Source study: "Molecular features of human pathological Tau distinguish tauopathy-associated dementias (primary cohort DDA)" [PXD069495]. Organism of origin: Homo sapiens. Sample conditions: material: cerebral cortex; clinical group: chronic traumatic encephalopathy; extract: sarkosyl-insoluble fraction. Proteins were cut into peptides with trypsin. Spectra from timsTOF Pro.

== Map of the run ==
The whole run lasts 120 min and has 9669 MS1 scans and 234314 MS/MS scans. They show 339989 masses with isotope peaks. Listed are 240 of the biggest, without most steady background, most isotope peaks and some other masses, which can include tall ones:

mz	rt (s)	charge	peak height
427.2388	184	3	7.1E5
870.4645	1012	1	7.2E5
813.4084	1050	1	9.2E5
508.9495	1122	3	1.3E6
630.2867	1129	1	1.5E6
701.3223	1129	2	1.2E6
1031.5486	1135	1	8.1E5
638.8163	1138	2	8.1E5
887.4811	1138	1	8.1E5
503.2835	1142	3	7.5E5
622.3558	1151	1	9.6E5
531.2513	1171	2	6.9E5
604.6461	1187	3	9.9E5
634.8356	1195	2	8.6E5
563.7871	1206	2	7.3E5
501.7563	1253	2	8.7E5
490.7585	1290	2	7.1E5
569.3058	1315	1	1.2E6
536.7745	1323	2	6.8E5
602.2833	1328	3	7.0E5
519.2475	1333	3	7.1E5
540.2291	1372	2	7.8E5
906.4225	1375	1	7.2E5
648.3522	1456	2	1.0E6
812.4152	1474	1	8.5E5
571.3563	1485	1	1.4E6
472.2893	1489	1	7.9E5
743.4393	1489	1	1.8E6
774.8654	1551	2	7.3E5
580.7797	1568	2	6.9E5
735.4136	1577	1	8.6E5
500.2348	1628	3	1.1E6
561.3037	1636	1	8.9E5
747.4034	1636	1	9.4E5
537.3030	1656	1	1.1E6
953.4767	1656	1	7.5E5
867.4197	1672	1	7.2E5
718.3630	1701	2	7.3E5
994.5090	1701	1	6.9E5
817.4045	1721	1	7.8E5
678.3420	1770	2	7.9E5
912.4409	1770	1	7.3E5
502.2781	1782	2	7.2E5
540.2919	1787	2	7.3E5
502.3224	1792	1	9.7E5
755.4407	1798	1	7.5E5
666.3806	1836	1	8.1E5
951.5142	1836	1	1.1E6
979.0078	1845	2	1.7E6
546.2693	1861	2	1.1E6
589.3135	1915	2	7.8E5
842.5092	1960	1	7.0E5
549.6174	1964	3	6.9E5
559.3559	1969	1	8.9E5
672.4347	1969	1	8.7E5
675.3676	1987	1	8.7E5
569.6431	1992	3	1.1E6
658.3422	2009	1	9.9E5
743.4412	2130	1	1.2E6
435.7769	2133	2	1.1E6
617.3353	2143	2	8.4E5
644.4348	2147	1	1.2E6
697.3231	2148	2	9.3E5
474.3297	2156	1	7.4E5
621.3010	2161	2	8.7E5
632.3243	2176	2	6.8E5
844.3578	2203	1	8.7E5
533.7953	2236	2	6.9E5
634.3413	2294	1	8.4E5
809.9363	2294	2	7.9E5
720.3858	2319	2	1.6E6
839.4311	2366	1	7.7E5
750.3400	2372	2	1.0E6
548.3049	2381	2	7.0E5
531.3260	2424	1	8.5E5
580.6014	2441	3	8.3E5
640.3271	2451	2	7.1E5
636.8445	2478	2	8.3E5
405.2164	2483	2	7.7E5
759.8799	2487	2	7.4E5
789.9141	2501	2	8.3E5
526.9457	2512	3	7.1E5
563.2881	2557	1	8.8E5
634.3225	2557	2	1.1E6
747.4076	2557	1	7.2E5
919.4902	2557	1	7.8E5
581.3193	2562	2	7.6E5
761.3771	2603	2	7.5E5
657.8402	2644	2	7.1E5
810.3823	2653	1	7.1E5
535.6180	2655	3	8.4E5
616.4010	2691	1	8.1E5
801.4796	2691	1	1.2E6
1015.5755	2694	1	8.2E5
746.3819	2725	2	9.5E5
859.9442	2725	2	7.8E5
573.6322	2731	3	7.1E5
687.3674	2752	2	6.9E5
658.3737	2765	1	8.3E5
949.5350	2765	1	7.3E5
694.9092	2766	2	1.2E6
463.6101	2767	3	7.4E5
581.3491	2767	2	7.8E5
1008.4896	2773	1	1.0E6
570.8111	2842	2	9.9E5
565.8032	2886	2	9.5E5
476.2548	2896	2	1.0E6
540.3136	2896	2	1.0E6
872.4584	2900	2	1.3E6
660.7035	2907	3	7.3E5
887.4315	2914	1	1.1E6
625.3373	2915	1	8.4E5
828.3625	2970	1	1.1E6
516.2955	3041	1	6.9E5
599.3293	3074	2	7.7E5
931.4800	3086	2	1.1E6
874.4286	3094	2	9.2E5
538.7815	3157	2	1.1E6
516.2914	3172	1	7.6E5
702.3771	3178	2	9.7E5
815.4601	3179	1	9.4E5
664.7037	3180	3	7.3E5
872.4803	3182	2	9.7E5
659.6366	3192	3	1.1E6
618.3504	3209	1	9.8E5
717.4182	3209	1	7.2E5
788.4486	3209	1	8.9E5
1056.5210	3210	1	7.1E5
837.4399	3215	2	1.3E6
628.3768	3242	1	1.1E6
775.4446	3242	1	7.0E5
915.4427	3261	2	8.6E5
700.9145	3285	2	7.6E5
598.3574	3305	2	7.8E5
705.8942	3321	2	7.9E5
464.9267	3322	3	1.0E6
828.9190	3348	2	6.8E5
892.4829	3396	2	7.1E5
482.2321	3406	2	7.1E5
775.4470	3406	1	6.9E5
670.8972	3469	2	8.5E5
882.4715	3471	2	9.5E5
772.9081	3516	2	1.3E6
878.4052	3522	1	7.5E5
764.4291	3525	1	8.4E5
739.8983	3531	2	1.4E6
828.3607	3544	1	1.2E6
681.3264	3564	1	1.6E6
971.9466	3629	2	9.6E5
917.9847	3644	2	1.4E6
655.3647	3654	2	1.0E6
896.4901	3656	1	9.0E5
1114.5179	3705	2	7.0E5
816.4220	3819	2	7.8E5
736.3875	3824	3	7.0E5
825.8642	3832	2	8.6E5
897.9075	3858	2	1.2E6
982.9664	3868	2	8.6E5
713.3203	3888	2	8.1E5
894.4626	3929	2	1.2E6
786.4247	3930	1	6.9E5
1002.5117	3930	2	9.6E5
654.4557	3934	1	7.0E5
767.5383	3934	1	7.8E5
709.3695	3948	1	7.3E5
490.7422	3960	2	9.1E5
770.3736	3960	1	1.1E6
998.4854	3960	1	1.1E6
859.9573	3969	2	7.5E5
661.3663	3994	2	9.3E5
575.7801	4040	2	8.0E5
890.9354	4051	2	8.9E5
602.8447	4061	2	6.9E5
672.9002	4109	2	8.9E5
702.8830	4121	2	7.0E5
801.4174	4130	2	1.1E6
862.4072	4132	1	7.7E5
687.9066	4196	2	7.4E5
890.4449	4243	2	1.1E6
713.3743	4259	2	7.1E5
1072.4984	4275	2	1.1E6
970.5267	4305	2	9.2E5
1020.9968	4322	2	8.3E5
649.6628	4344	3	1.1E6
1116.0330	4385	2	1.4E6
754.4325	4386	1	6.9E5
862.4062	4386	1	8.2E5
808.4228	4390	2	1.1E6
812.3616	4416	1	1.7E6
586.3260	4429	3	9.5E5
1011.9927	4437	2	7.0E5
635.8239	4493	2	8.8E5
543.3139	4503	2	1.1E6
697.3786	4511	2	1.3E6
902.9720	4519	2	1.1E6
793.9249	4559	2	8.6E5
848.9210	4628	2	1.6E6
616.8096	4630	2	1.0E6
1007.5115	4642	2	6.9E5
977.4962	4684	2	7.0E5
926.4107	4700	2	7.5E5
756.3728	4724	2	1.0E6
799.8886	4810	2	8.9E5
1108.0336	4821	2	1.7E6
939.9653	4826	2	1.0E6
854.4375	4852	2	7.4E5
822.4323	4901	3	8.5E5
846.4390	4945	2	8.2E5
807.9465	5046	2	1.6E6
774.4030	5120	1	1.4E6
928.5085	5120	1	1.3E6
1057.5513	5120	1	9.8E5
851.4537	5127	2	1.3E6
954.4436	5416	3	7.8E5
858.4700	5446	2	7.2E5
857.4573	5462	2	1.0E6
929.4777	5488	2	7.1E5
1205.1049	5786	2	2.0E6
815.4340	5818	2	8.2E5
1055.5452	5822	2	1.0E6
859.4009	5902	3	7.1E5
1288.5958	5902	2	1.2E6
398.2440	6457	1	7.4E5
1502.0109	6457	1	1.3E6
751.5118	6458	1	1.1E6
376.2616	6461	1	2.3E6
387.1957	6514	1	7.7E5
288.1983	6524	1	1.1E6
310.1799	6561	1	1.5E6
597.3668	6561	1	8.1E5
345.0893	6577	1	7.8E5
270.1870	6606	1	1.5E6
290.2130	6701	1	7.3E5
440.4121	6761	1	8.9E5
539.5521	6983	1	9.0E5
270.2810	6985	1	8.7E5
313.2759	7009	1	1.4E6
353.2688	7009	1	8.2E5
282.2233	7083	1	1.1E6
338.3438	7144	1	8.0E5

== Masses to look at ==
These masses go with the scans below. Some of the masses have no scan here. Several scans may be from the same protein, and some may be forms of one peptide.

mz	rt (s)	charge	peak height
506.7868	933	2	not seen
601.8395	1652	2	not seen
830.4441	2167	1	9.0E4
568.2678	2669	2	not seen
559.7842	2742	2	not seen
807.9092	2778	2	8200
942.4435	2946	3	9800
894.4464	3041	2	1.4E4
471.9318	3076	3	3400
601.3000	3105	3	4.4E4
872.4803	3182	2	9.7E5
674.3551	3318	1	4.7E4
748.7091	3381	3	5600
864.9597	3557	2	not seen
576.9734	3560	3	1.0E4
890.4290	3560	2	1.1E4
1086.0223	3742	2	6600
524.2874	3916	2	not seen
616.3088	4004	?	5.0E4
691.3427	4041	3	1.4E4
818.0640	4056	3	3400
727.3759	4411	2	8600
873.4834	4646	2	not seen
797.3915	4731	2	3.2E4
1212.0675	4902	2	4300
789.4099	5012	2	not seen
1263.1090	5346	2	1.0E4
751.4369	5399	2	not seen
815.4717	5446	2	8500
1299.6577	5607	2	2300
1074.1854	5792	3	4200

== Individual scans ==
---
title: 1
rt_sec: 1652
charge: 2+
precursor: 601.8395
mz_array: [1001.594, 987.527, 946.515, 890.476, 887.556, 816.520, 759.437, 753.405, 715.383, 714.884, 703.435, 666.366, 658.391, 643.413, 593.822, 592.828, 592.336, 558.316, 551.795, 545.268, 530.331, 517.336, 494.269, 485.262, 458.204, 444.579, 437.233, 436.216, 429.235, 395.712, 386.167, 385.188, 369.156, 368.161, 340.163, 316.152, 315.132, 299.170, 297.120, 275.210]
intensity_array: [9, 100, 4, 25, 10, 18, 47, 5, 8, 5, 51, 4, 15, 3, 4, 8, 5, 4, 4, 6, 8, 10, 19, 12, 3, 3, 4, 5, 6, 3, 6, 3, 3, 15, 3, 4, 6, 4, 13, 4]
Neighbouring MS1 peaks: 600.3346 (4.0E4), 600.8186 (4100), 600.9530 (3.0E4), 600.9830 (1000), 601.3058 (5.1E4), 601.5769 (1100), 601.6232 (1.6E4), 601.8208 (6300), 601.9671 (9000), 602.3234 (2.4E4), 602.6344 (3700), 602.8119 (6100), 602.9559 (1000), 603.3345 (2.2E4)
Suggested sequence: SKPMTQILER [confident]
Matched peaks: 437.233 -> y7-NH3++, 458.204 -> internal-PMTQ, 485.262 -> y8-H2O++, 494.269 -> y8++, 530.331 -> y4, 558.316 -> y9++, 592.828 -> prec-H2O++, 658.391 -> y5, 759.437 -> y6, 890.476 -> y7, 987.527 -> y8
Likely also present: EANAISVELKK, 2+, precursor 601.33. Ions: 275.210 -> y2, 315.132 -> b3, 386.167 -> b4, 517.336 -> y4, 703.435 -> y6, 816.520 -> y7, 887.556 -> y8, 1001.594 -> y9

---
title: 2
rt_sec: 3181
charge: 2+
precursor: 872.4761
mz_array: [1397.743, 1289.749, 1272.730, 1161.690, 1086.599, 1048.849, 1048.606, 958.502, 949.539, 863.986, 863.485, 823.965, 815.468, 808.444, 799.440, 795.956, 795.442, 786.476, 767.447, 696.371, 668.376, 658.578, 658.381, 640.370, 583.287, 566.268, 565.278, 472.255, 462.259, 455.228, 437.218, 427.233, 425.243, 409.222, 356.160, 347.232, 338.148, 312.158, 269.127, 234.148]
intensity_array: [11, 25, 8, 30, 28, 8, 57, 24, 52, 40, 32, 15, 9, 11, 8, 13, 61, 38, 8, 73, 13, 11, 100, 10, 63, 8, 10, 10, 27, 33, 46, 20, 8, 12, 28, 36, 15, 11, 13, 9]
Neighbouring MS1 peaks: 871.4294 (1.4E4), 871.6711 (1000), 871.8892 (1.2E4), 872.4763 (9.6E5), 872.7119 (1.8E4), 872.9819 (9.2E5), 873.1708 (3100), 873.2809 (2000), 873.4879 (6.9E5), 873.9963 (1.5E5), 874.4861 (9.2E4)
Suggested sequence: no reliable match

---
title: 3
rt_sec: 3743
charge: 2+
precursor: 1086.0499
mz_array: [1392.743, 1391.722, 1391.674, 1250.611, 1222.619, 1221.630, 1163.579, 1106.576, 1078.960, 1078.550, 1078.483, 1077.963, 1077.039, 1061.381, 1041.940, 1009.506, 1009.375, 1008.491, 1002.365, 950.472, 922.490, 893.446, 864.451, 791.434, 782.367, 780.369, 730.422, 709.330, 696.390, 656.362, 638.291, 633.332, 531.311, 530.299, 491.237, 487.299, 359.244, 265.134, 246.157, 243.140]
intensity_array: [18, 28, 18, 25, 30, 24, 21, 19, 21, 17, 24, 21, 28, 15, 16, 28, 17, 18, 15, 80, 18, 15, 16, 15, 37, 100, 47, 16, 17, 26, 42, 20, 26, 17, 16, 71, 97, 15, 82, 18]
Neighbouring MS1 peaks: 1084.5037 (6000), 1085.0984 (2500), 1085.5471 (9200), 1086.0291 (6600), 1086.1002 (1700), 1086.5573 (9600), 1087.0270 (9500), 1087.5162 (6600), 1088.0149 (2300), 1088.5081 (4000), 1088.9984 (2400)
Suggested sequence: AGESVLVHGASGGVGLAAC[Trioxidation]QIAR [fairly confident]
Matched peaks: 246.157 -> y2, 359.244 -> y3, 487.299 -> y4, 638.291 -> y5, 656.362 -> b7, 709.330 -> y6, 780.369 -> y7, 864.451 -> y18++, 893.446 -> y8, 950.472 -> y9, 1008.491 -> b11, 1077.039 -> prec-H2O++, 1106.576 -> y11, 1163.579 -> y12, 1221.630 -> b14, 1250.611 -> y13, 1391.722 -> b16

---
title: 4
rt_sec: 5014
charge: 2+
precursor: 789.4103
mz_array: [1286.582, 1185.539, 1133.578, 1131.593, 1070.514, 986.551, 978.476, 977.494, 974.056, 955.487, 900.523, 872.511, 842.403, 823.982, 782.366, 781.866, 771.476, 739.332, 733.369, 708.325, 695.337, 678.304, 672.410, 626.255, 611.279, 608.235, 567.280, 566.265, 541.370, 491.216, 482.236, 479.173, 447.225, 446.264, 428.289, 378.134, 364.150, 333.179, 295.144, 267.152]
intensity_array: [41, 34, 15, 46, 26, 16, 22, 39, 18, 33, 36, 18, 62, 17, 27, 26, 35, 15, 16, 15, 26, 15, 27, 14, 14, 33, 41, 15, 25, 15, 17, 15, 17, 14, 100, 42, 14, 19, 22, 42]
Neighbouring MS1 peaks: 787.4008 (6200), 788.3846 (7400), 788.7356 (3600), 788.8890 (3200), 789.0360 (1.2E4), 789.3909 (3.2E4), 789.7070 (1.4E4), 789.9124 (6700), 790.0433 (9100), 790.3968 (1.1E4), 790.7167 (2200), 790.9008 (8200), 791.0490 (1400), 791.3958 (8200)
Suggested sequence: FGLEGC[Propionamide]EVMIPALK [fairly confident]
Matched peaks: 428.289 -> y4, 447.225 -> b4, 541.370 -> y5, 672.410 -> y6, 678.304 -> b6, 771.476 -> y7, 900.523 -> y8, 1131.593 -> y10

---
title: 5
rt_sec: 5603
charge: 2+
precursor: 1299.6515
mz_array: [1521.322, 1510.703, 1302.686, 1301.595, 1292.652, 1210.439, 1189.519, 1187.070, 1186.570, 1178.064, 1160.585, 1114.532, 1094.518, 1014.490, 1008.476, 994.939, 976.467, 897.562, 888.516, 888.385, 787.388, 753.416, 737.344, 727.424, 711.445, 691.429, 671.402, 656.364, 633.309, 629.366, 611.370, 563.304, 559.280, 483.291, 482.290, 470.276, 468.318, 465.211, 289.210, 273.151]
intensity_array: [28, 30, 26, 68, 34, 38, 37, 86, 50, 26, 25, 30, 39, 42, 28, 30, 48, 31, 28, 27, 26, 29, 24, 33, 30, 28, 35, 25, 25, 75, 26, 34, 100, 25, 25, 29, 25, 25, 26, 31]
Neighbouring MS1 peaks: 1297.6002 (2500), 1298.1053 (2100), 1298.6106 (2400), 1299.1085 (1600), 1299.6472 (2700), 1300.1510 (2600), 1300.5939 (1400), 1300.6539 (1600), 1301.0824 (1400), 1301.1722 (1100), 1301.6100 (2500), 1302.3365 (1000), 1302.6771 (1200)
Suggested sequence: LLPASFPC[Propionamide]IFGPGENQPLSPEASR [tentative]
Matched peaks: 482.290 -> b5, 559.280 -> y5, 629.366 -> b6, 976.467 -> y18-H2O++, 1178.064 -> y22-NH3++, 1186.570 -> y22++, 1187.070 -> y22++ iso1

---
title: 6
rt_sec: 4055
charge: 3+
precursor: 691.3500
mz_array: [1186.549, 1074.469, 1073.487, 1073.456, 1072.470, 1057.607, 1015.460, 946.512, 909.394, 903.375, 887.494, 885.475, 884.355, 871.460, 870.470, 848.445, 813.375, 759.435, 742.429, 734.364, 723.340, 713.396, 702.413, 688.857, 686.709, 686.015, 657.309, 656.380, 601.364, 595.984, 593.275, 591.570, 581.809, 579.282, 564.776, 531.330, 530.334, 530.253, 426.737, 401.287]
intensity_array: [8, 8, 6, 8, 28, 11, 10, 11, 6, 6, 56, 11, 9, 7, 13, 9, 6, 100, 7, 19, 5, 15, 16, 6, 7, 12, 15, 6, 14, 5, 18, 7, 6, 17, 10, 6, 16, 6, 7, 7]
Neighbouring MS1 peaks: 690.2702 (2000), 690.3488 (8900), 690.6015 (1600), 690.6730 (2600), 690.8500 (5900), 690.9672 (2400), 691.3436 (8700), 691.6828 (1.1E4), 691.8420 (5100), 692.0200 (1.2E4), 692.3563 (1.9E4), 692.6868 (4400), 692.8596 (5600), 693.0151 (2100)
Suggested sequence: YDVQHN[Deamidated]GSLGLQGTAELLR [fairly confident]
Matched peaks: 401.287 -> y3, 530.334 -> y4, 593.275 -> b11++, 601.364 -> y5, 657.309 -> b12++, 702.413 -> y6, 759.435 -> y7, 870.470 -> y8-NH3, 884.355 -> b8-H2O, 887.494 -> y8, 1057.607 -> y10, 1072.470 -> b10

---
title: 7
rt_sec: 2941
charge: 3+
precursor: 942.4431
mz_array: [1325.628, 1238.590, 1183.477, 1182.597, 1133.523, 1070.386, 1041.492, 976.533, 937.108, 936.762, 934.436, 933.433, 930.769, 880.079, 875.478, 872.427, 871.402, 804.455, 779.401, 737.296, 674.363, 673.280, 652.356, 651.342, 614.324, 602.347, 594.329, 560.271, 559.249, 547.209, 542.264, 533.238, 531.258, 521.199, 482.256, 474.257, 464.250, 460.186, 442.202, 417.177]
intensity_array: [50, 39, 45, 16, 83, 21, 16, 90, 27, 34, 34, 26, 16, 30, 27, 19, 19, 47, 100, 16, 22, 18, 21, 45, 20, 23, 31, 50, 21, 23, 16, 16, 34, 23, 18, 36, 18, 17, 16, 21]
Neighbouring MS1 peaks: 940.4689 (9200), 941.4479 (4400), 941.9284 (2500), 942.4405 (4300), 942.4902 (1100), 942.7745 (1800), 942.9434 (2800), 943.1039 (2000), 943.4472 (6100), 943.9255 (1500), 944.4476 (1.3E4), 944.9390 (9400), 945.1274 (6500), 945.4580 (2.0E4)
Suggested sequence: TSTGNVWMTHEEM[Oxidation]ESLTATTKPETK [leaning]; alternatively TSTGNVWM[Oxidation]THEEMESLTATTKPETK [doubtful]
The fragments leave the site open.
Matched peaks (best match): 474.257 -> y4, 542.264 -> b6-H2O, 560.271 -> b6, 602.347 -> y5, 804.455 -> y7, 875.478 -> y8, 936.762 -> prec-NH3+++, 976.533 -> y9, 1133.523 -> y19++

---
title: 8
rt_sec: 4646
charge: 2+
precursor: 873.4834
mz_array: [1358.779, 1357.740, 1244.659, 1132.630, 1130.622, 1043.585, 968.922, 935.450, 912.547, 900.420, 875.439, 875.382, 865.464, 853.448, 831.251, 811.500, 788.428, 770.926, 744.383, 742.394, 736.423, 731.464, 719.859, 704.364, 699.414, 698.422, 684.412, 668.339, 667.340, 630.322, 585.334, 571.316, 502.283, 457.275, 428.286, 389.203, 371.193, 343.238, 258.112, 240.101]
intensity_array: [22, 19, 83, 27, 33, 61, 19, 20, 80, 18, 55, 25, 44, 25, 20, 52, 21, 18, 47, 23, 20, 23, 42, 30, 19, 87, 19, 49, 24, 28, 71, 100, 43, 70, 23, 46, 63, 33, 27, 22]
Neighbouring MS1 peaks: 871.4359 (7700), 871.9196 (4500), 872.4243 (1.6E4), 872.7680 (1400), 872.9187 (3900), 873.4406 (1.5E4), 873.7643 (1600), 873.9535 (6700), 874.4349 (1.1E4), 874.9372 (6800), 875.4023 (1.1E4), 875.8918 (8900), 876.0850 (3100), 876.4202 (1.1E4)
Suggested sequence: STSLLNSMTIIQNPVK [confident]
Matched peaks: 258.112 -> b3-H2O, 343.238 -> y3, 371.193 -> b4-H2O, 389.203 -> b4, 457.275 -> y4, 502.283 -> b5, 585.334 -> y5, 698.422 -> y6, 770.926 -> y14-NH3++, 811.500 -> y7, 912.547 -> y8, 935.450 -> b9, 1043.585 -> y9, 1130.622 -> y10, 1244.659 -> y11, 1357.740 -> y12

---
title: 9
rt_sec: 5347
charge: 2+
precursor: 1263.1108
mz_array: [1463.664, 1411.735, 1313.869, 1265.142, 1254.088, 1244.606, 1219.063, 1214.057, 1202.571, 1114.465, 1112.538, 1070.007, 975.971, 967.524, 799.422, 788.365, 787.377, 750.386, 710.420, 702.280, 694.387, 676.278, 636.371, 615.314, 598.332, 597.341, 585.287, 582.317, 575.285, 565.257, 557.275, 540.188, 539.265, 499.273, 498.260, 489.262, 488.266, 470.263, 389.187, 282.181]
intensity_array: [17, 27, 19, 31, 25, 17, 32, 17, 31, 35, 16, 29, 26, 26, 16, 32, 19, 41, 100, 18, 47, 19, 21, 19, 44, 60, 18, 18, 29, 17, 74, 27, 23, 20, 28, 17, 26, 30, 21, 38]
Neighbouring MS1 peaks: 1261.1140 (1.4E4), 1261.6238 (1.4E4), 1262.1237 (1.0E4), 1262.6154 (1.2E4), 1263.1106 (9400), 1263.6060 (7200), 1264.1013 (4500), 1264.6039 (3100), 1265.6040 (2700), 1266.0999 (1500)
Suggested sequence: not identified

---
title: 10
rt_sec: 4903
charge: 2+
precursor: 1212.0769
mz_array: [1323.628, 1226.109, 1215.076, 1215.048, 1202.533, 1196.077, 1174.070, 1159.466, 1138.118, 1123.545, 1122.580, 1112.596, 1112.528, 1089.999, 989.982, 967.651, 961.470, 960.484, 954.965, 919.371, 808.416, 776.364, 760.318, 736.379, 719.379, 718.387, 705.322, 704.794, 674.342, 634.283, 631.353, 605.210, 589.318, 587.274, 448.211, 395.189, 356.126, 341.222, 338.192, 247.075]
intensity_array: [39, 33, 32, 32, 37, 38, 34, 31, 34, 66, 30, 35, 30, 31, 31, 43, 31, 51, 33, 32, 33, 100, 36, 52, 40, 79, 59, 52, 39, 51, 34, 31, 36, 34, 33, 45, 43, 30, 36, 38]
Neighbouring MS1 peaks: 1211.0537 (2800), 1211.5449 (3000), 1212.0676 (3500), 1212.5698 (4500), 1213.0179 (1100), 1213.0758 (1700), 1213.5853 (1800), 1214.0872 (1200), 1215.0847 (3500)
Suggested sequence: VFTSSTISGGYAEYALAADHTVY [fairly confident]
Matched peaks: 634.283 -> y5, 705.322 -> y6, 718.387 -> b7-H2O, 736.379 -> b7, 776.364 -> y7, 960.484 -> y9, 1112.528 -> b22-H2O++, 1123.545 -> y10, 1323.628 -> y12

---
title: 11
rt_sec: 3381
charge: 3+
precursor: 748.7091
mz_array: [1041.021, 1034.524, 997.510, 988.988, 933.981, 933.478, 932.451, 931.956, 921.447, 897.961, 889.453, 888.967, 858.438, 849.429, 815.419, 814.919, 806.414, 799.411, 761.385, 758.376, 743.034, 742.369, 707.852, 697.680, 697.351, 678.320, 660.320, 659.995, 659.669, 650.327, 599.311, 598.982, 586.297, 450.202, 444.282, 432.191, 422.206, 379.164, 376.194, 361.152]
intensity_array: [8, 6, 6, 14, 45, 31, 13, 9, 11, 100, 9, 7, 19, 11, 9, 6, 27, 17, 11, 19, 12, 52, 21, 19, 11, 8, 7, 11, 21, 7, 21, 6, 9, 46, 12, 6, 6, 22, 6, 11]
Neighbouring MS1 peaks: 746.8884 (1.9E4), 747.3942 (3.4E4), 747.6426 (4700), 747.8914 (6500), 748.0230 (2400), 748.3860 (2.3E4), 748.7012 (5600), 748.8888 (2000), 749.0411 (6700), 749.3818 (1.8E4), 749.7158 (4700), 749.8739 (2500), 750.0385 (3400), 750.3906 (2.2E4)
Suggested sequence: YSQAPTLPSGAHLDPYVAGSGR [confident]
Matched peaks: 361.152 -> b3-H2O, 376.194 -> y4, 379.164 -> b3, 422.206 -> a4, 432.191 -> b4-H2O, 450.202 -> b4, 586.297 -> y11++, 650.327 -> y13++, 742.369 -> y15++, 743.034 -> prec-NH3+++, 761.385 -> b7, 806.414 -> y8, 849.429 -> y17++, 858.438 -> b8, 888.967 -> y18-H2O++, 889.453 -> y18-NH3++, 897.961 -> y18++, 921.447 -> y9, 933.478 -> y19++, 933.981 -> y19++ iso1, 988.988 -> y20-NH3++, 997.510 -> y20++, 1034.524 -> y10, 1041.021 -> y21++

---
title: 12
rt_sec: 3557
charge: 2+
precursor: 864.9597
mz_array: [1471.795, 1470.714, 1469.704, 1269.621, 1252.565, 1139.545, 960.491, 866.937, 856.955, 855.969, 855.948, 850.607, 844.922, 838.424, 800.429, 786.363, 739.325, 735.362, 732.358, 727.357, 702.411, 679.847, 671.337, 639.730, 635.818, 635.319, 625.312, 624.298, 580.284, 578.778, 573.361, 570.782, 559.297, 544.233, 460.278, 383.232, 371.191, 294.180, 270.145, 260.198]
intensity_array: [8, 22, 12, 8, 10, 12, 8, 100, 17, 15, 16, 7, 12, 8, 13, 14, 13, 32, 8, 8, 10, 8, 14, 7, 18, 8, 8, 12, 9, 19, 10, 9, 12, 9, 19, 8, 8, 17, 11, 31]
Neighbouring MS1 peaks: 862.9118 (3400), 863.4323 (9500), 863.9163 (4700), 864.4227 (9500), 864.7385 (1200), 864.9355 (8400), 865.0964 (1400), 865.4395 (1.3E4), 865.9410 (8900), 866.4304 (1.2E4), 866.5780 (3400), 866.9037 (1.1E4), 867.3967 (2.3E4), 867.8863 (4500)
Suggested sequence: EQLLEREEEIAELK [confident]
Matched peaks: 260.198 -> y2, 371.191 -> b3, 460.278 -> y4, 544.233 -> internal-EREE, 573.361 -> y5, 578.778 -> b9++, 635.319 -> b10++, 671.337 -> y11-NH3++, 702.411 -> y6, 735.362 -> b12++, 800.429 -> y13++, 855.948 -> prec-H2O++, 960.491 -> y8, 1269.621 -> b10, 1469.704 -> b12, 1471.795 -> y12

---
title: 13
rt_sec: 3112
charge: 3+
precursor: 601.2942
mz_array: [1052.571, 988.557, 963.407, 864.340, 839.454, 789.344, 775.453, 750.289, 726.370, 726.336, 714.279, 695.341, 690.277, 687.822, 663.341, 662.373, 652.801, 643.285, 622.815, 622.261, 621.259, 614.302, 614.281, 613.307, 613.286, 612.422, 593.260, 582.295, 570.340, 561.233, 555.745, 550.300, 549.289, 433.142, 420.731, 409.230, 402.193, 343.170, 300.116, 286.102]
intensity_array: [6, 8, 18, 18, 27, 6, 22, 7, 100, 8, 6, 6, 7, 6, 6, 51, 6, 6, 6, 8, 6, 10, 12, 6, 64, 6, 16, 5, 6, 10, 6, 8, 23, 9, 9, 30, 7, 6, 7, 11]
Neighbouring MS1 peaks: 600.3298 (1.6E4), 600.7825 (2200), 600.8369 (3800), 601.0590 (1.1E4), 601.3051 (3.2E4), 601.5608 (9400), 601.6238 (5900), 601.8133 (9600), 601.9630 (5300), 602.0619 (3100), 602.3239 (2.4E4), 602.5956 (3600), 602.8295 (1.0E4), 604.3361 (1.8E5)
Suggested sequence: SSEM[Oxidation]GIENVILGM[Oxidation]PHR [fairly confident]
Matched peaks: 286.102 -> b3-H2O, 409.230 -> y3, 433.142 -> b4-H2O, 549.289 -> y5-CH4SO, 593.260 -> a6, 613.286 -> y5, 621.259 -> b6, 662.373 -> y6-CH4SO, 726.370 -> y6, 750.289 -> b7, 775.453 -> y7-CH4SO, 839.454 -> y7, 864.340 -> b8, 963.407 -> b9, 1052.571 -> y9

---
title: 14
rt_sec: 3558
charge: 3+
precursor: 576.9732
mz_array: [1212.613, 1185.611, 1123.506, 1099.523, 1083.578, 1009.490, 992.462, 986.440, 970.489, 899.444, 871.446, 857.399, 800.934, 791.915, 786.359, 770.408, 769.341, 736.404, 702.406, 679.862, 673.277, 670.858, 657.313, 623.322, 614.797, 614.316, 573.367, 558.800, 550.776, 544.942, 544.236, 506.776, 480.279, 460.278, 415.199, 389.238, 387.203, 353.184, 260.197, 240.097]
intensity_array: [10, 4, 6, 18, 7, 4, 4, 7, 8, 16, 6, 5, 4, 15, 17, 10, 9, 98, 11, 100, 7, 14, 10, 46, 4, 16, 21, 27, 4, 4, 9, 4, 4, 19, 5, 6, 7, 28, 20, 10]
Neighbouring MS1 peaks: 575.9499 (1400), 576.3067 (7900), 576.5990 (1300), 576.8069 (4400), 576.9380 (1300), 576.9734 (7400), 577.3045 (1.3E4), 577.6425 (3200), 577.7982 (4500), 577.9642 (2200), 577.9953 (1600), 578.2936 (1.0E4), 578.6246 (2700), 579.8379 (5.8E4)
Same neutral mass as scan 12, at another charge and at about the same time. Shared peaks include that scan's y2, y4, y5 and y6.
Suggested sequence: EQLLEREEEIAELK [confident]
Matched peaks: 240.097 -> b2-H2O, 260.197 -> y2, 353.184 -> b3-H2O, 389.238 -> y3, 460.278 -> y4, 544.236 -> internal-EREE, 558.800 -> y9++, 573.367 -> y5, 614.316 -> y10-H2O++, 623.322 -> y10++, 670.858 -> y11-H2O++, 679.862 -> y11++, 702.406 -> y6, 736.404 -> y12++, 1009.490 -> b8-H2O

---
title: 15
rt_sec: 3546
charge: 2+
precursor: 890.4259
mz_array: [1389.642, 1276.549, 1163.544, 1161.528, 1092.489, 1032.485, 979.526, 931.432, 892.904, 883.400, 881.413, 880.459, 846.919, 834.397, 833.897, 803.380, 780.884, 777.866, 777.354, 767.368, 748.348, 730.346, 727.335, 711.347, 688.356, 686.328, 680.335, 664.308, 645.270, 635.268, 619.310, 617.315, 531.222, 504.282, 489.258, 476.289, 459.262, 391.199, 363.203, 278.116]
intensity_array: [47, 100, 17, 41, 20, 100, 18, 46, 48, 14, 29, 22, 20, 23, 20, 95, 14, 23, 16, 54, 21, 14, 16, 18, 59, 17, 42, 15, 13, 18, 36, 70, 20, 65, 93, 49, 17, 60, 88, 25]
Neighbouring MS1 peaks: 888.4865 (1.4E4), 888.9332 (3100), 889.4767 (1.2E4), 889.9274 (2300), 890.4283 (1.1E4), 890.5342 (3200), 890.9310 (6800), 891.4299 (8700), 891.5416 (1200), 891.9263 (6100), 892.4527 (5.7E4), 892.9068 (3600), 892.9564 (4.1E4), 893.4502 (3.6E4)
Suggested sequence: YGGLLDETQDAQWQR [confident]
Matched peaks: 278.116 -> b3, 363.203 -> a4, 391.199 -> b4, 476.289 -> a5, 489.258 -> y3, 504.282 -> b5, 617.315 -> y4, 619.310 -> b6, 686.328 -> y11-H2O++, 688.356 -> y5, 730.346 -> b7-H2O, 748.348 -> b7, 803.380 -> y6, 881.413 -> prec-H2O++, 931.432 -> y7, 1032.485 -> y8, 1092.489 -> b10, 1161.528 -> y9, 1276.549 -> y10, 1389.642 -> y11

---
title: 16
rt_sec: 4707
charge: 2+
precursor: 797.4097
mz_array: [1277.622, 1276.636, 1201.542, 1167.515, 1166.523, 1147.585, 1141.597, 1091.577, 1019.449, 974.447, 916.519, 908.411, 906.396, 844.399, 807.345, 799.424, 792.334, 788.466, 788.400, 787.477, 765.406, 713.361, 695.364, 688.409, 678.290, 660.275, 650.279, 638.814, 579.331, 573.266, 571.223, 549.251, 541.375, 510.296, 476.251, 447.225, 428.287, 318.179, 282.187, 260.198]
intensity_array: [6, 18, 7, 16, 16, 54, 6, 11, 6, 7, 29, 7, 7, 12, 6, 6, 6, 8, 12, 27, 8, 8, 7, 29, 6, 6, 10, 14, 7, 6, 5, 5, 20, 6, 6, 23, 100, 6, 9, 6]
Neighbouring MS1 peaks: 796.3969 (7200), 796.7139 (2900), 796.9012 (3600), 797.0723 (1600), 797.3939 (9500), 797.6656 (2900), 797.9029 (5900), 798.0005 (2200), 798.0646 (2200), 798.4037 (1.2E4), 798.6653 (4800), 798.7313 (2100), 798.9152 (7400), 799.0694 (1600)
Compared with scan 4, the neutral mass is about 16.00 Da heavier. Recurring here: scan 4's b4, b6, y4 and y5. Shifted by that mass: that scan's y6 to 688.409, y7 to 787.477, y8 to 916.519, y10 to 1147.585.
Suggested sequence: FGLEGC[Propionamide]EVM[Oxidation]IPALK [confident]
Matched peaks: 260.198 -> y2, 318.179 -> b3, 428.287 -> y4, 447.225 -> b4, 541.375 -> y5, 638.814 -> y11++, 660.275 -> b6-H2O, 678.290 -> b6, 688.409 -> y6, 695.364 -> y12++, 765.406 -> prec-CH4SO++, 787.477 -> y7, 788.400 -> prec-H2O++, 807.345 -> b7, 906.396 -> b8, 916.519 -> y8, 1147.585 -> y10, 1166.523 -> b10, 1276.636 -> y11

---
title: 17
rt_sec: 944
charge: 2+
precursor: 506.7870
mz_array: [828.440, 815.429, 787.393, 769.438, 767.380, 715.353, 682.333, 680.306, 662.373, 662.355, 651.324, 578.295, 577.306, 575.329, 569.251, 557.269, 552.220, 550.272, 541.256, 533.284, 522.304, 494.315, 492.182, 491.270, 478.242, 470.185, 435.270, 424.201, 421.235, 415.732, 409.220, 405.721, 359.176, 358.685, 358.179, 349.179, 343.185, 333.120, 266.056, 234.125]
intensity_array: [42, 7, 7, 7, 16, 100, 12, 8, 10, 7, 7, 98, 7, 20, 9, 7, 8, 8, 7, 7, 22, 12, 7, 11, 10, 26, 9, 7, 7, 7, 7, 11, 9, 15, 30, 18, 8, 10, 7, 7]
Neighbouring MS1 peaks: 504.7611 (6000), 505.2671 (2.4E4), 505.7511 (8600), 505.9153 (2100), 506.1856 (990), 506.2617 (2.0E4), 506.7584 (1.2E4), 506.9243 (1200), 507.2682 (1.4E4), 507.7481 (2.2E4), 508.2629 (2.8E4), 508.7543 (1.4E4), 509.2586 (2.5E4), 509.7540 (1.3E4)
Suggested sequence: ALIHSAC[Propionamide]VK [confident]
Matched peaks: 333.120 -> internal-SAC[Propionamide], 349.179 -> y6-H2O++, 358.179 -> y6++, 405.721 -> y7-H2O++, 409.220 -> internal-IHSA, 435.270 -> b4, 491.270 -> y4, 522.304 -> b5, 575.329 -> b6-H2O, 578.295 -> y5, 715.353 -> y6, 767.380 -> b7, 828.440 -> y7

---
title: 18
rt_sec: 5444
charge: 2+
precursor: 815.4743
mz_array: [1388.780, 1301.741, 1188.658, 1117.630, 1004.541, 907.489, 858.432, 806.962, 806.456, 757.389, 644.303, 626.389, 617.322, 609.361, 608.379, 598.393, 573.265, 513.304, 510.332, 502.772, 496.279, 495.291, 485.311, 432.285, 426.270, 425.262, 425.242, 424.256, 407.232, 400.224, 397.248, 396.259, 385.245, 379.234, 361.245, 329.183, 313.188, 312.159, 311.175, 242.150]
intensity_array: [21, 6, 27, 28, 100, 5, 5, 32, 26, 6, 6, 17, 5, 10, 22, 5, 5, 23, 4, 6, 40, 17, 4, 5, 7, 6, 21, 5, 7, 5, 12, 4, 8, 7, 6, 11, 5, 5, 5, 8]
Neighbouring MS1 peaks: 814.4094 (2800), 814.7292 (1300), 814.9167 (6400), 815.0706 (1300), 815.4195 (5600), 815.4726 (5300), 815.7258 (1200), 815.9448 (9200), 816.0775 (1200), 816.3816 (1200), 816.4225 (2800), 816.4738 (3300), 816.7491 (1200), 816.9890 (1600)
Suggested sequence: QLSIALPQEFAALTK [confident]
Matched peaks: 242.150 -> b2, 311.175 -> b3-H2O, 312.159 -> b3-NH3, 329.183 -> b3, 361.245 -> y3, 385.245 -> internal-LSIA, 424.256 -> b4-H2O, 425.242 -> b4-NH3, 432.285 -> y4, 485.311 -> y5-H2O, 495.291 -> b5-H2O, 496.279 -> b5-NH3, 502.772 -> y9++, 513.304 -> b5, 573.265 -> internal-PQEFA, 598.393 -> a6, 608.379 -> b6-H2O, 609.361 -> b6-NH3, 626.389 -> b6, 644.303 -> internal-PQEFAA, 806.456 -> prec-H2O++, 806.962 -> prec-NH3++, 907.489 -> y8, 1004.541 -> y9, 1117.630 -> y10, 1188.658 -> y11, 1301.741 -> y12, 1388.780 -> y13

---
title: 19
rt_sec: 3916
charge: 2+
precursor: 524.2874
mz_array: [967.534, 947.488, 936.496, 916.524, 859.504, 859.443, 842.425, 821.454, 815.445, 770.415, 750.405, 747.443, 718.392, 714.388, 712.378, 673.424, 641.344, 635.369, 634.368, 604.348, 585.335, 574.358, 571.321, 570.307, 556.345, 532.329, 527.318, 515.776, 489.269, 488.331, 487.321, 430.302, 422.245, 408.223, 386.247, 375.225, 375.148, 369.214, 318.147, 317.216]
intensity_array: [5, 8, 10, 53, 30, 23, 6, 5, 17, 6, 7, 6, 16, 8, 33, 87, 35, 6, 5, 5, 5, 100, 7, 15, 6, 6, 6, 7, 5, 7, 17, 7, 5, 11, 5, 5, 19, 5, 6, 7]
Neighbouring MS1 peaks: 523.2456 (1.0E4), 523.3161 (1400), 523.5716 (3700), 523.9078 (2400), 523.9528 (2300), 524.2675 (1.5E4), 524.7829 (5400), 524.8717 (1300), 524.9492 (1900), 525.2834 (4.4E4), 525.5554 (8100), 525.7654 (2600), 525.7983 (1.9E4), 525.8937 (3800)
Suggested sequence: MGWVSGLGLK [confident]
Matched peaks: 317.216 -> y3, 375.148 -> b3, 430.302 -> y4, 487.321 -> y5, 515.776 -> prec-NH3++, 556.345 -> y6-H2O, 574.358 -> y6, 673.424 -> y7, 859.504 -> y8, 916.524 -> y9

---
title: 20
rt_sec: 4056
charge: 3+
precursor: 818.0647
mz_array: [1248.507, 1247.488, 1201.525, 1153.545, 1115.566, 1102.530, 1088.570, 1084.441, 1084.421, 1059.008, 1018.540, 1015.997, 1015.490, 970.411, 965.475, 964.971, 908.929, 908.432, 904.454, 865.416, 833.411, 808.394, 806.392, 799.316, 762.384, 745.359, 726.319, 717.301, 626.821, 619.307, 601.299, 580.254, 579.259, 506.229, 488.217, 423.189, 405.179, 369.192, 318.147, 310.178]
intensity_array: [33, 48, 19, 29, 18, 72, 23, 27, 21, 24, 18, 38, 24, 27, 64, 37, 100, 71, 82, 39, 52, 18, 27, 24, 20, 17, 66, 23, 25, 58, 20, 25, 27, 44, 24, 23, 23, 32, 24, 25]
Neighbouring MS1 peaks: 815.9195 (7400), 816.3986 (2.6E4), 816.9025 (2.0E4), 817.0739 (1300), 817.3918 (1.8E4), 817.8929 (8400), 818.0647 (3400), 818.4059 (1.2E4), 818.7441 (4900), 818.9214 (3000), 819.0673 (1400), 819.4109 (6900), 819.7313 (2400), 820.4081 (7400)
Suggested sequence: FTSSTISGGYAEYALAADHTVYK [confident]
Matched peaks: 310.178 -> y2, 318.147 -> b3-H2O, 405.179 -> b4-H2O, 423.189 -> b4, 506.229 -> b5-H2O, 619.307 -> b6-H2O, 745.359 -> y6-NH3, 762.384 -> y6, 833.411 -> y7, 904.454 -> y8, 908.432 -> y17++, 908.929 -> y17++ iso1, 964.971 -> y18++, 965.475 -> y18++ iso1, 1015.490 -> y19++, 1015.997 -> y19++ iso1, 1059.008 -> y20++, 1088.570 -> y10, 1102.530 -> y21++, 1153.545 -> b22++, 1201.525 -> b12

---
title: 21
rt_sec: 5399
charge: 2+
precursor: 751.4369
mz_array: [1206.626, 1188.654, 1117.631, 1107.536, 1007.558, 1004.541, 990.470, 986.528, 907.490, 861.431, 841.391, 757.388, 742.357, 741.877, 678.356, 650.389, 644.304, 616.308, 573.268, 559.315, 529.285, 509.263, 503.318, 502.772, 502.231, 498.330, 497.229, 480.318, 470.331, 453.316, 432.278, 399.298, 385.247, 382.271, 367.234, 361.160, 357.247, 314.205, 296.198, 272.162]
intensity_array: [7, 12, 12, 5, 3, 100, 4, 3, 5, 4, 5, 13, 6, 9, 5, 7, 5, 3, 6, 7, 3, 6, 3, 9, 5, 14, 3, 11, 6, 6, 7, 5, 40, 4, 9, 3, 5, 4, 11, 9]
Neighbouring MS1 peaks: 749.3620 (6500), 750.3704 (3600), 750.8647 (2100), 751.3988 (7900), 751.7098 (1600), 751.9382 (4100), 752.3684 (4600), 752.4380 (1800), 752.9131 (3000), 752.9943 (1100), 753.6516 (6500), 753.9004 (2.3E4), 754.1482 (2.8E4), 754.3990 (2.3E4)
Relative to scan 18, this peptide measures about 128.07 Da lighter. Recurring here: that scan's y4, y8, y9, y9++, y10 and y11.
Suggested sequence: LSIALPQEFAALTK [confident]
Matched peaks: 272.162 -> internal-SIA, 296.198 -> b3-H2O, 314.205 -> b3, 357.247 -> a4, 367.234 -> b4-H2O, 385.247 -> b4, 432.278 -> y4, 470.331 -> a5, 480.318 -> b5-H2O, 498.330 -> b5, 502.231 -> internal-PQEF, 502.772 -> y9++, 503.318 -> y5, 559.315 -> y10++, 573.268 -> internal-PQEFA, 644.304 -> internal-PQEFAA, 650.389 -> y6, 907.490 -> y8, 986.528 -> y9-H2O, 1004.541 -> y9, 1117.631 -> y10, 1188.654 -> y11

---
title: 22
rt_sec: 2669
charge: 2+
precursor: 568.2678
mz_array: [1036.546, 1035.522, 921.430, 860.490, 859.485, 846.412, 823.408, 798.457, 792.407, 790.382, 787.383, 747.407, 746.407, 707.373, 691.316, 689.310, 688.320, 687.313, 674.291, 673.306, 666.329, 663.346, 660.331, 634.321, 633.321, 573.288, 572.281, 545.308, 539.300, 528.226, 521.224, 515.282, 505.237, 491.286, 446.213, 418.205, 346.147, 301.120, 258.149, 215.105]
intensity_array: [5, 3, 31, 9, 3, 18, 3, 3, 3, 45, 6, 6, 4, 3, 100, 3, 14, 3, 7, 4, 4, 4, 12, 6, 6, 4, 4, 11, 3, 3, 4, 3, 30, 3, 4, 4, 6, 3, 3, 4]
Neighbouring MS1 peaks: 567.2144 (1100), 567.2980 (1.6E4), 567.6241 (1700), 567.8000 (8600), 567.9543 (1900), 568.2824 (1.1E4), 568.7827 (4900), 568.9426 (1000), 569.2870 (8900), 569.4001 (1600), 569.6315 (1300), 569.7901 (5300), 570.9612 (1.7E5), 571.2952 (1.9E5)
Suggested sequence: DVMVWSNER [confident]
Matched peaks: 215.105 -> b2, 346.147 -> b3, 418.205 -> y3, 505.237 -> y4, 673.306 -> y5-H2O, 674.291 -> y5-NH3, 691.316 -> y5, 790.382 -> y6, 921.430 -> y7

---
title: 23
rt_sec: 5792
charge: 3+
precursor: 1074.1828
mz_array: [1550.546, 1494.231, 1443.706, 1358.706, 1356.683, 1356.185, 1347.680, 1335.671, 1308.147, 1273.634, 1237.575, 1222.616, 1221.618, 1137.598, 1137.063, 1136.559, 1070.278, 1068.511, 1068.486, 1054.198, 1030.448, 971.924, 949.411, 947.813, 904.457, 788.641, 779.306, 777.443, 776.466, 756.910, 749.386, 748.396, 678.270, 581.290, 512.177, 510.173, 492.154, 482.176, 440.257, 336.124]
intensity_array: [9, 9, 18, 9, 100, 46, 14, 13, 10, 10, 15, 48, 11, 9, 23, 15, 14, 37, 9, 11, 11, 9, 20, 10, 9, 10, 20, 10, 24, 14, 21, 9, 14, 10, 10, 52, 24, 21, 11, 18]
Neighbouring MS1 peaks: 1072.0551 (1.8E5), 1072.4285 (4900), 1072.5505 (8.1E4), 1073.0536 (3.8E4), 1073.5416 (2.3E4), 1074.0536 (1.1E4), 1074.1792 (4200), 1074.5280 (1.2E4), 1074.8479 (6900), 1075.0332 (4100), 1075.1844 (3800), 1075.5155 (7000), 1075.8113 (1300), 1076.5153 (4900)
Suggested sequence: SM[Oxidation]TC[Propionamide]PATGIPEDMLTHIGSVASSVPLEDFK [fairly confident]
Matched peaks: 336.124 -> b3, 482.176 -> a4, 492.154 -> b4-H2O, 510.173 -> b4, 678.270 -> b6, 748.396 -> y6, 779.306 -> b7, 949.411 -> b9, 971.924 -> b18++, 1068.511 -> prec-NH3+++, 1136.559 -> y21++, 1137.063 -> y21++ iso1, 1221.618 -> y23++, 1335.671 -> y13, 1347.680 -> y26-NH3++, 1356.185 -> y26++, 1356.683 -> y26++ iso1

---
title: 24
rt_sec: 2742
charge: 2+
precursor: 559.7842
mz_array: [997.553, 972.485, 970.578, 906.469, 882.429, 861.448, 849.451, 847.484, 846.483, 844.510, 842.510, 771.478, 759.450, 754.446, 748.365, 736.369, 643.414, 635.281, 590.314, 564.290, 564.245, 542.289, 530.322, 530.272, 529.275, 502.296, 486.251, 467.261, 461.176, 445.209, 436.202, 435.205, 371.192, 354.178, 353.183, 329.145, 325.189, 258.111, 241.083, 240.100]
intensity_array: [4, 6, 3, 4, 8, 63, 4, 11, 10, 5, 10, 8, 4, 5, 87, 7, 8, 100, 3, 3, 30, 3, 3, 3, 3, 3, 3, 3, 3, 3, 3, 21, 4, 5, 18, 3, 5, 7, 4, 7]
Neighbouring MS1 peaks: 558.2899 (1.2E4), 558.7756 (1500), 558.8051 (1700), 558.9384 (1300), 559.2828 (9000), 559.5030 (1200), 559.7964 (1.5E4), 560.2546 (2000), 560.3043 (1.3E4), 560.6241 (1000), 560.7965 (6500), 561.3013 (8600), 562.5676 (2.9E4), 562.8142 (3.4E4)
Suggested sequence: EQLLAEMER [confident]
Matched peaks: 240.100 -> b2-H2O, 241.083 -> b2-NH3, 258.111 -> b2, 353.183 -> b3-H2O, 371.192 -> b3, 435.205 -> y3, 445.209 -> internal-LAEM, 486.251 -> y8-H2O++, 564.245 -> y4, 635.281 -> y5, 748.365 -> y6, 861.448 -> y7, 972.485 -> y8-NH3

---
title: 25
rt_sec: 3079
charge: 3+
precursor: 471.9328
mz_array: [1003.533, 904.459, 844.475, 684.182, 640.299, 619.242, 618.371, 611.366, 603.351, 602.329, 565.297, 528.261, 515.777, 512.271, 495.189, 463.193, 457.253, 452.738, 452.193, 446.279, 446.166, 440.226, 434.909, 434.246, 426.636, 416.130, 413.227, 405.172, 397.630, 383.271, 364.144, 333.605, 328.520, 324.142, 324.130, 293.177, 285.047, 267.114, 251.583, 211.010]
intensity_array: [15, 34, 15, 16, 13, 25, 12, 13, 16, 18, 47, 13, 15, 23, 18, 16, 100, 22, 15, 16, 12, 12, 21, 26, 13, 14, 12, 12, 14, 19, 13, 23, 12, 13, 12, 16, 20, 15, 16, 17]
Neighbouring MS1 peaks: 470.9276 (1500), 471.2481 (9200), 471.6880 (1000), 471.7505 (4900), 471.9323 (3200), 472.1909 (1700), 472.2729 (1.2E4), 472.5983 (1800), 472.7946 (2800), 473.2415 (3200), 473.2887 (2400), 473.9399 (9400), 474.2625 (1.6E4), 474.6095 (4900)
Suggested sequence: IPSLVDGFKPGQR [fairly confident]
Matched peaks: 293.177 -> y5++, 440.226 -> y4-NH3, 452.738 -> y8++, 457.253 -> y4, 512.271 -> internal-PSLVD, 602.329 -> y11++, 904.459 -> y8, 1003.533 -> y9

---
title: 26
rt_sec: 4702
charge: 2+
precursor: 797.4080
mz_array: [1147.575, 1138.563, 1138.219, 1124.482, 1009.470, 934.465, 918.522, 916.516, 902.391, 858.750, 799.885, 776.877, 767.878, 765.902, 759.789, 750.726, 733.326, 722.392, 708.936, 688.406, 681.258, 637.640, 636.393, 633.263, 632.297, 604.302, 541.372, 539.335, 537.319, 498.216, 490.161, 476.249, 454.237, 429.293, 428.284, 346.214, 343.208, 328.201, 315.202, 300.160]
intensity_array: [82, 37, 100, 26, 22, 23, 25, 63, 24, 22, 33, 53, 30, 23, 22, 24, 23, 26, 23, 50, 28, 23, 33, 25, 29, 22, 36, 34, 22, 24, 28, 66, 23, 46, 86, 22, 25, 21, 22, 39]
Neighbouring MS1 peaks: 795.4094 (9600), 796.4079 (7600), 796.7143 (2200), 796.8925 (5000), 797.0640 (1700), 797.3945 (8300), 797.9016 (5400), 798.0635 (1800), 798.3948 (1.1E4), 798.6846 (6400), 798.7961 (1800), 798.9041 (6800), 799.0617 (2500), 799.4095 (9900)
The same precursor as scan 16 and at about the same time. Recurring here: that scan's y4, y5, y6, y8 and y10.
Suggested sequence: FGLEGC[Propionamide]EVM[Oxidation]IPALK [fairly confident]
Matched peaks: 428.284 -> y4, 490.161 -> internal-EGC[Propionamide]E, 541.372 -> y5, 688.406 -> y6, 916.516 -> y8, 1147.575 -> y10

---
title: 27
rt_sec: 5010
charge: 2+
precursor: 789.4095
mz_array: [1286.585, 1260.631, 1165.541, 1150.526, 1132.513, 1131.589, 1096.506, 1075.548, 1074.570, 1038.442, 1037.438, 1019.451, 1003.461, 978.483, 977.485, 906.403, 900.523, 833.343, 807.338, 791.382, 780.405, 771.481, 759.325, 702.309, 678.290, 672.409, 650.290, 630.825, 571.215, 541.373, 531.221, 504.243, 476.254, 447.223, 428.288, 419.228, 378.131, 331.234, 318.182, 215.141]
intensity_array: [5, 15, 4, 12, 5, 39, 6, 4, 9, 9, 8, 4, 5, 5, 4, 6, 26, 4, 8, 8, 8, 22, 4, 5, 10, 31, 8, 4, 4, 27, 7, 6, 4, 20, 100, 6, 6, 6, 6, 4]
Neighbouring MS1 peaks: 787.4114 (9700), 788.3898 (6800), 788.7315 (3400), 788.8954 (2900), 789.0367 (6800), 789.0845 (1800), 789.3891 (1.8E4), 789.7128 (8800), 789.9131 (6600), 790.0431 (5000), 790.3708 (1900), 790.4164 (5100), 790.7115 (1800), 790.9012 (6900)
The same precursor as scan 4 and at about the same time. Recurring here: scan 4's b4, b6, y4, y5, y6, y7, y8 and y10.
Suggested sequence: FGLEGC[Propionamide]EVMIPALK [confident]
Matched peaks: 318.182 -> b3, 331.234 -> y3, 419.228 -> a4, 428.288 -> y4, 447.223 -> b4, 476.254 -> a5, 504.243 -> b5, 541.373 -> y5, 630.825 -> y11++, 672.409 -> y6, 678.290 -> b6, 771.481 -> y7, 780.405 -> prec-H2O++, 807.338 -> b7, 900.523 -> y8, 906.403 -> b8, 1037.438 -> b9, 1038.442 -> b9 iso1, 1074.570 -> y9, 1131.589 -> y10, 1132.513 -> b10-H2O, 1150.526 -> b10, 1260.631 -> y11

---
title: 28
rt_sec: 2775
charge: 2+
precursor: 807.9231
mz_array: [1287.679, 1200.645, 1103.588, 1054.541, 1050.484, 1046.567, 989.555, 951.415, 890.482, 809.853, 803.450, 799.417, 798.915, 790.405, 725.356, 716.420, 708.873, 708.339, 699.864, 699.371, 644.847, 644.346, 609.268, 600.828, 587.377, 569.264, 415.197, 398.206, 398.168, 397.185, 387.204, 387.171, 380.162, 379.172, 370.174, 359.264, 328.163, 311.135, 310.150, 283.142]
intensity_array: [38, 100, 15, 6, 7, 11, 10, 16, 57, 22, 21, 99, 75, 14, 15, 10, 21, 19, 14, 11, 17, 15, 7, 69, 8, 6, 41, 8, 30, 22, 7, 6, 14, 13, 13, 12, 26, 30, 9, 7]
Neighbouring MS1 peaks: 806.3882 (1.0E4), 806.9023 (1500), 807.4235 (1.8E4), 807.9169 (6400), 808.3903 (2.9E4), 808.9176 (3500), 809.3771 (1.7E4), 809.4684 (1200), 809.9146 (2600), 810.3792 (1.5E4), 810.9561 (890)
Suggested sequence: QAQSPGGVSSEVEVLK [confident]
Matched peaks: 310.150 -> b3-H2O, 311.135 -> b3-NH3, 328.163 -> b3, 359.264 -> y3, 370.174 -> internal-QSPG, 397.185 -> b4-H2O, 398.168 -> b4-NH3, 398.206 -> internal-PGGVS, 415.197 -> b4, 569.264 -> b6, 587.377 -> y5, 600.828 -> y12++, 609.268 -> b7-NH3, 644.346 -> y13++, 644.847 -> y13++ iso1, 699.371 -> y14-H2O++, 699.864 -> y14-NH3++, 708.339 -> b8-NH3, 716.420 -> y6, 725.356 -> b8, 798.915 -> prec-H2O++, 799.417 -> prec-NH3++, 803.450 -> y7, 890.482 -> y8, 989.555 -> y9, 1046.567 -> y10, 1103.588 -> y11, 1200.645 -> y12, 1287.679 -> y13

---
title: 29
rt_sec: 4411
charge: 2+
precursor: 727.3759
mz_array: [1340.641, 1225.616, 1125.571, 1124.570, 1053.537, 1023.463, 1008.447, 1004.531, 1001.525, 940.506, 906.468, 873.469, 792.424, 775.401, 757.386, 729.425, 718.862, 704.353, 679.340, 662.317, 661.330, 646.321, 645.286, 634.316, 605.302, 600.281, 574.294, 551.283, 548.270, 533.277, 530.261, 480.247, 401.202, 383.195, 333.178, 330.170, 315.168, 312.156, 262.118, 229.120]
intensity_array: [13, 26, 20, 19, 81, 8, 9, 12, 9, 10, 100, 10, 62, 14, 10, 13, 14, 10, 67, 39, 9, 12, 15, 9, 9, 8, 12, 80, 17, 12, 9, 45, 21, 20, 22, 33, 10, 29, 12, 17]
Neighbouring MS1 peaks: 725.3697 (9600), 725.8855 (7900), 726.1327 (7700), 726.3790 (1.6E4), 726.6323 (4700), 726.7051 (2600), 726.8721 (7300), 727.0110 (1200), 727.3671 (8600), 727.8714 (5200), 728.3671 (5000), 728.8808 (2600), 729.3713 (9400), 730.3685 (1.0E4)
Suggested sequence: LDTAFNLQAFEGK [confident]
Matched peaks: 229.120 -> b2, 262.118 -> internal-FN, 312.156 -> b3-H2O, 315.168 -> y3-H2O, 330.170 -> b3, 333.178 -> y3, 383.195 -> b4-H2O, 401.202 -> b4, 480.247 -> y4, 530.261 -> b5-H2O, 533.277 -> y5-H2O, 548.270 -> b5, 551.283 -> y5, 634.316 -> a6, 645.286 -> b6-NH3, 661.330 -> y6-H2O, 662.317 -> b6, 679.340 -> y6, 718.862 -> prec-NH3++, 757.386 -> b7-H2O, 775.401 -> b7, 792.424 -> y7, 906.468 -> y8, 1053.537 -> y9, 1124.570 -> y10, 1125.571 -> y10 iso1, 1225.616 -> y11, 1340.641 -> y12

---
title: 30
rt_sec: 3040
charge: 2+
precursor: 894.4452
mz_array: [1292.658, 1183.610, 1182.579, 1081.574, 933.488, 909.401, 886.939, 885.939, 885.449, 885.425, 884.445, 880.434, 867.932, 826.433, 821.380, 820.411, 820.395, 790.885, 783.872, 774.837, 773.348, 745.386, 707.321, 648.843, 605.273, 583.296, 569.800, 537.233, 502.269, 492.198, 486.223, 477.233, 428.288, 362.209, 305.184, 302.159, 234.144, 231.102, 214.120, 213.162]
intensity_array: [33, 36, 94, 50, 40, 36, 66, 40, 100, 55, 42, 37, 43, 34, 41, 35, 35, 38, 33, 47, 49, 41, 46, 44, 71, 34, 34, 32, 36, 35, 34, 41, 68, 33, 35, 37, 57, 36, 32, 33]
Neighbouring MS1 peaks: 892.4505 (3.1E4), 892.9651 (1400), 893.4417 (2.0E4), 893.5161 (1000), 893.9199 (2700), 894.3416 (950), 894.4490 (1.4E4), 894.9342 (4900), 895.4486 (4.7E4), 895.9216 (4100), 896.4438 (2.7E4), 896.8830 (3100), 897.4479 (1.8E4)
Suggested sequence: HSLEC[Propionamide]TLILTEGDSAK [fairly confident]
Matched peaks: 305.184 -> y3, 477.233 -> y5, 502.269 -> internal-C[Propionamide]TLI, 707.321 -> y7, 820.411 -> y8, 821.380 -> b15++, 885.449 -> prec-H2O++, 885.939 -> prec-NH3++, 933.488 -> y9, 1081.574 -> b9

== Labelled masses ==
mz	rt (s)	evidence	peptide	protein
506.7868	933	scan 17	ALIHSAC[Propionamide]VK	CRYZ
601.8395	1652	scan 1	SKPMTQILER	PPIP5K1
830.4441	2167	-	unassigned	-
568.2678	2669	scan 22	DVMVWSNER	PPFIA3
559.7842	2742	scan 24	EQLLAEMER	PPFIA3
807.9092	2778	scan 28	QAQSPGGVSSEVEVLK	PPFIA3
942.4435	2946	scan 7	TSTGNVWMTHEEM[Oxidation]ESLTATTKPETK (site uncertain)	PPFIA3
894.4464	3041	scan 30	HSLEC[Propionamide]TLILTEGDSAK	TOP2B
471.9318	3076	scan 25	IPSLVDGFKPGQR	TOP2B
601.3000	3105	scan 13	SSEM[Oxidation]GIENVILGM[Oxidation]PHR	OGDHL
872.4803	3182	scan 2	unassigned	-
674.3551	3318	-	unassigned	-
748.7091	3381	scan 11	YSQAPTLPSGAHLDPYVAGSGR	PPFIA3
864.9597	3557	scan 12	EQLLEREEEIAELK	PPFIA3 (or a close relative)
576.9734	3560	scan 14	EQLLEREEEIAELK	PPFIA3 (or a close relative)
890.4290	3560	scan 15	YGGLLDETQDAQWQR	PPIP5K1
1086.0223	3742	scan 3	AGESVLVHGASGGVGLAAC[Trioxidation]QIAR	CRYZ
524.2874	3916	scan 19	MGWVSGLGLK	PPFIA3
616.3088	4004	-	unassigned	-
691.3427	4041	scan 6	YDVQHN[Deamidated]GSLGLQGTAELLR	PPIP5K1
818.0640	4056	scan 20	FTSSTISGGYAEYALAADHTVYK	CRYZ
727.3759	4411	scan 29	LDTAFNLQAFEGK	OGDHL
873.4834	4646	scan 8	STSLLNSMTIIQNPVK	PPIP5K1
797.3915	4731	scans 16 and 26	FGLEGC[Propionamide]EVM[Oxidation]IPALK	OGDHL
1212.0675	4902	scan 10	VFTSSTISGGYAEYALAADHTVY	CRYZ
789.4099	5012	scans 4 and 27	FGLEGC[Propionamide]EVMIPALK	OGDHL
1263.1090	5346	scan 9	unassigned	-
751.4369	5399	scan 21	LSIALPQEFAALTK	PPFIA3
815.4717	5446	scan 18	QLSIALPQEFAALTK	PPFIA3
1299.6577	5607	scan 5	LLPASFPC[Propionamide]IFGPGENQPLSPEASR (uncertain)	OPLAH, if the peptide is right
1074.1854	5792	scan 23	SM[Oxidation]TC[Propionamide]PATGIPEDMLTHIGSVASSVPLEDFK	OGDHL

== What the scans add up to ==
- Scans 1, 6, 8 and 15: 4 peptides of Inositol hexakisphosphate and diphosphoinositol-pentakisphosphate kinase 1 (PPIP5K1, Q6PFW1). These scans cover residues 68-77, 658-673, 744-762 and 854-868 of its 1433 residues.
- Scans 3, 10, 17 and 20: 4 peptides of Quinone oxidoreductase (CRYZ, Q08257). These scans cover residues 93-116 and 139-170 of its 329 residues.
- Scans 4, 13, 16, 23, 26, 27 and 29: 4 peptides of 2-oxoglutarate dehydrogenase-like, mitochondrial (OGDHL, Q9ULD0). These scans cover residues 265-278, 284-299, 588-617 and 996-1008 of its 1010 residues.
- Scans 7, 11, 12, 14, 18, 19, 21, 22, 24 and 28: 9 peptides of Liprin-alpha-3 (PPFIA3, O75145). These scans cover residues 73-87, 94-107, 139-154, 481-489, 518-539, 915-939, 1037-1045 and 1047-1056 of its 1194 residues. 1 of the peptides could also come from a close relative.
- Scans 25 and 30: 2 peptides of DNA topoisomerase 2-beta (TOP2B, Q02880). These scans cover residues 472-487 and 736-748 of its 1626 residues.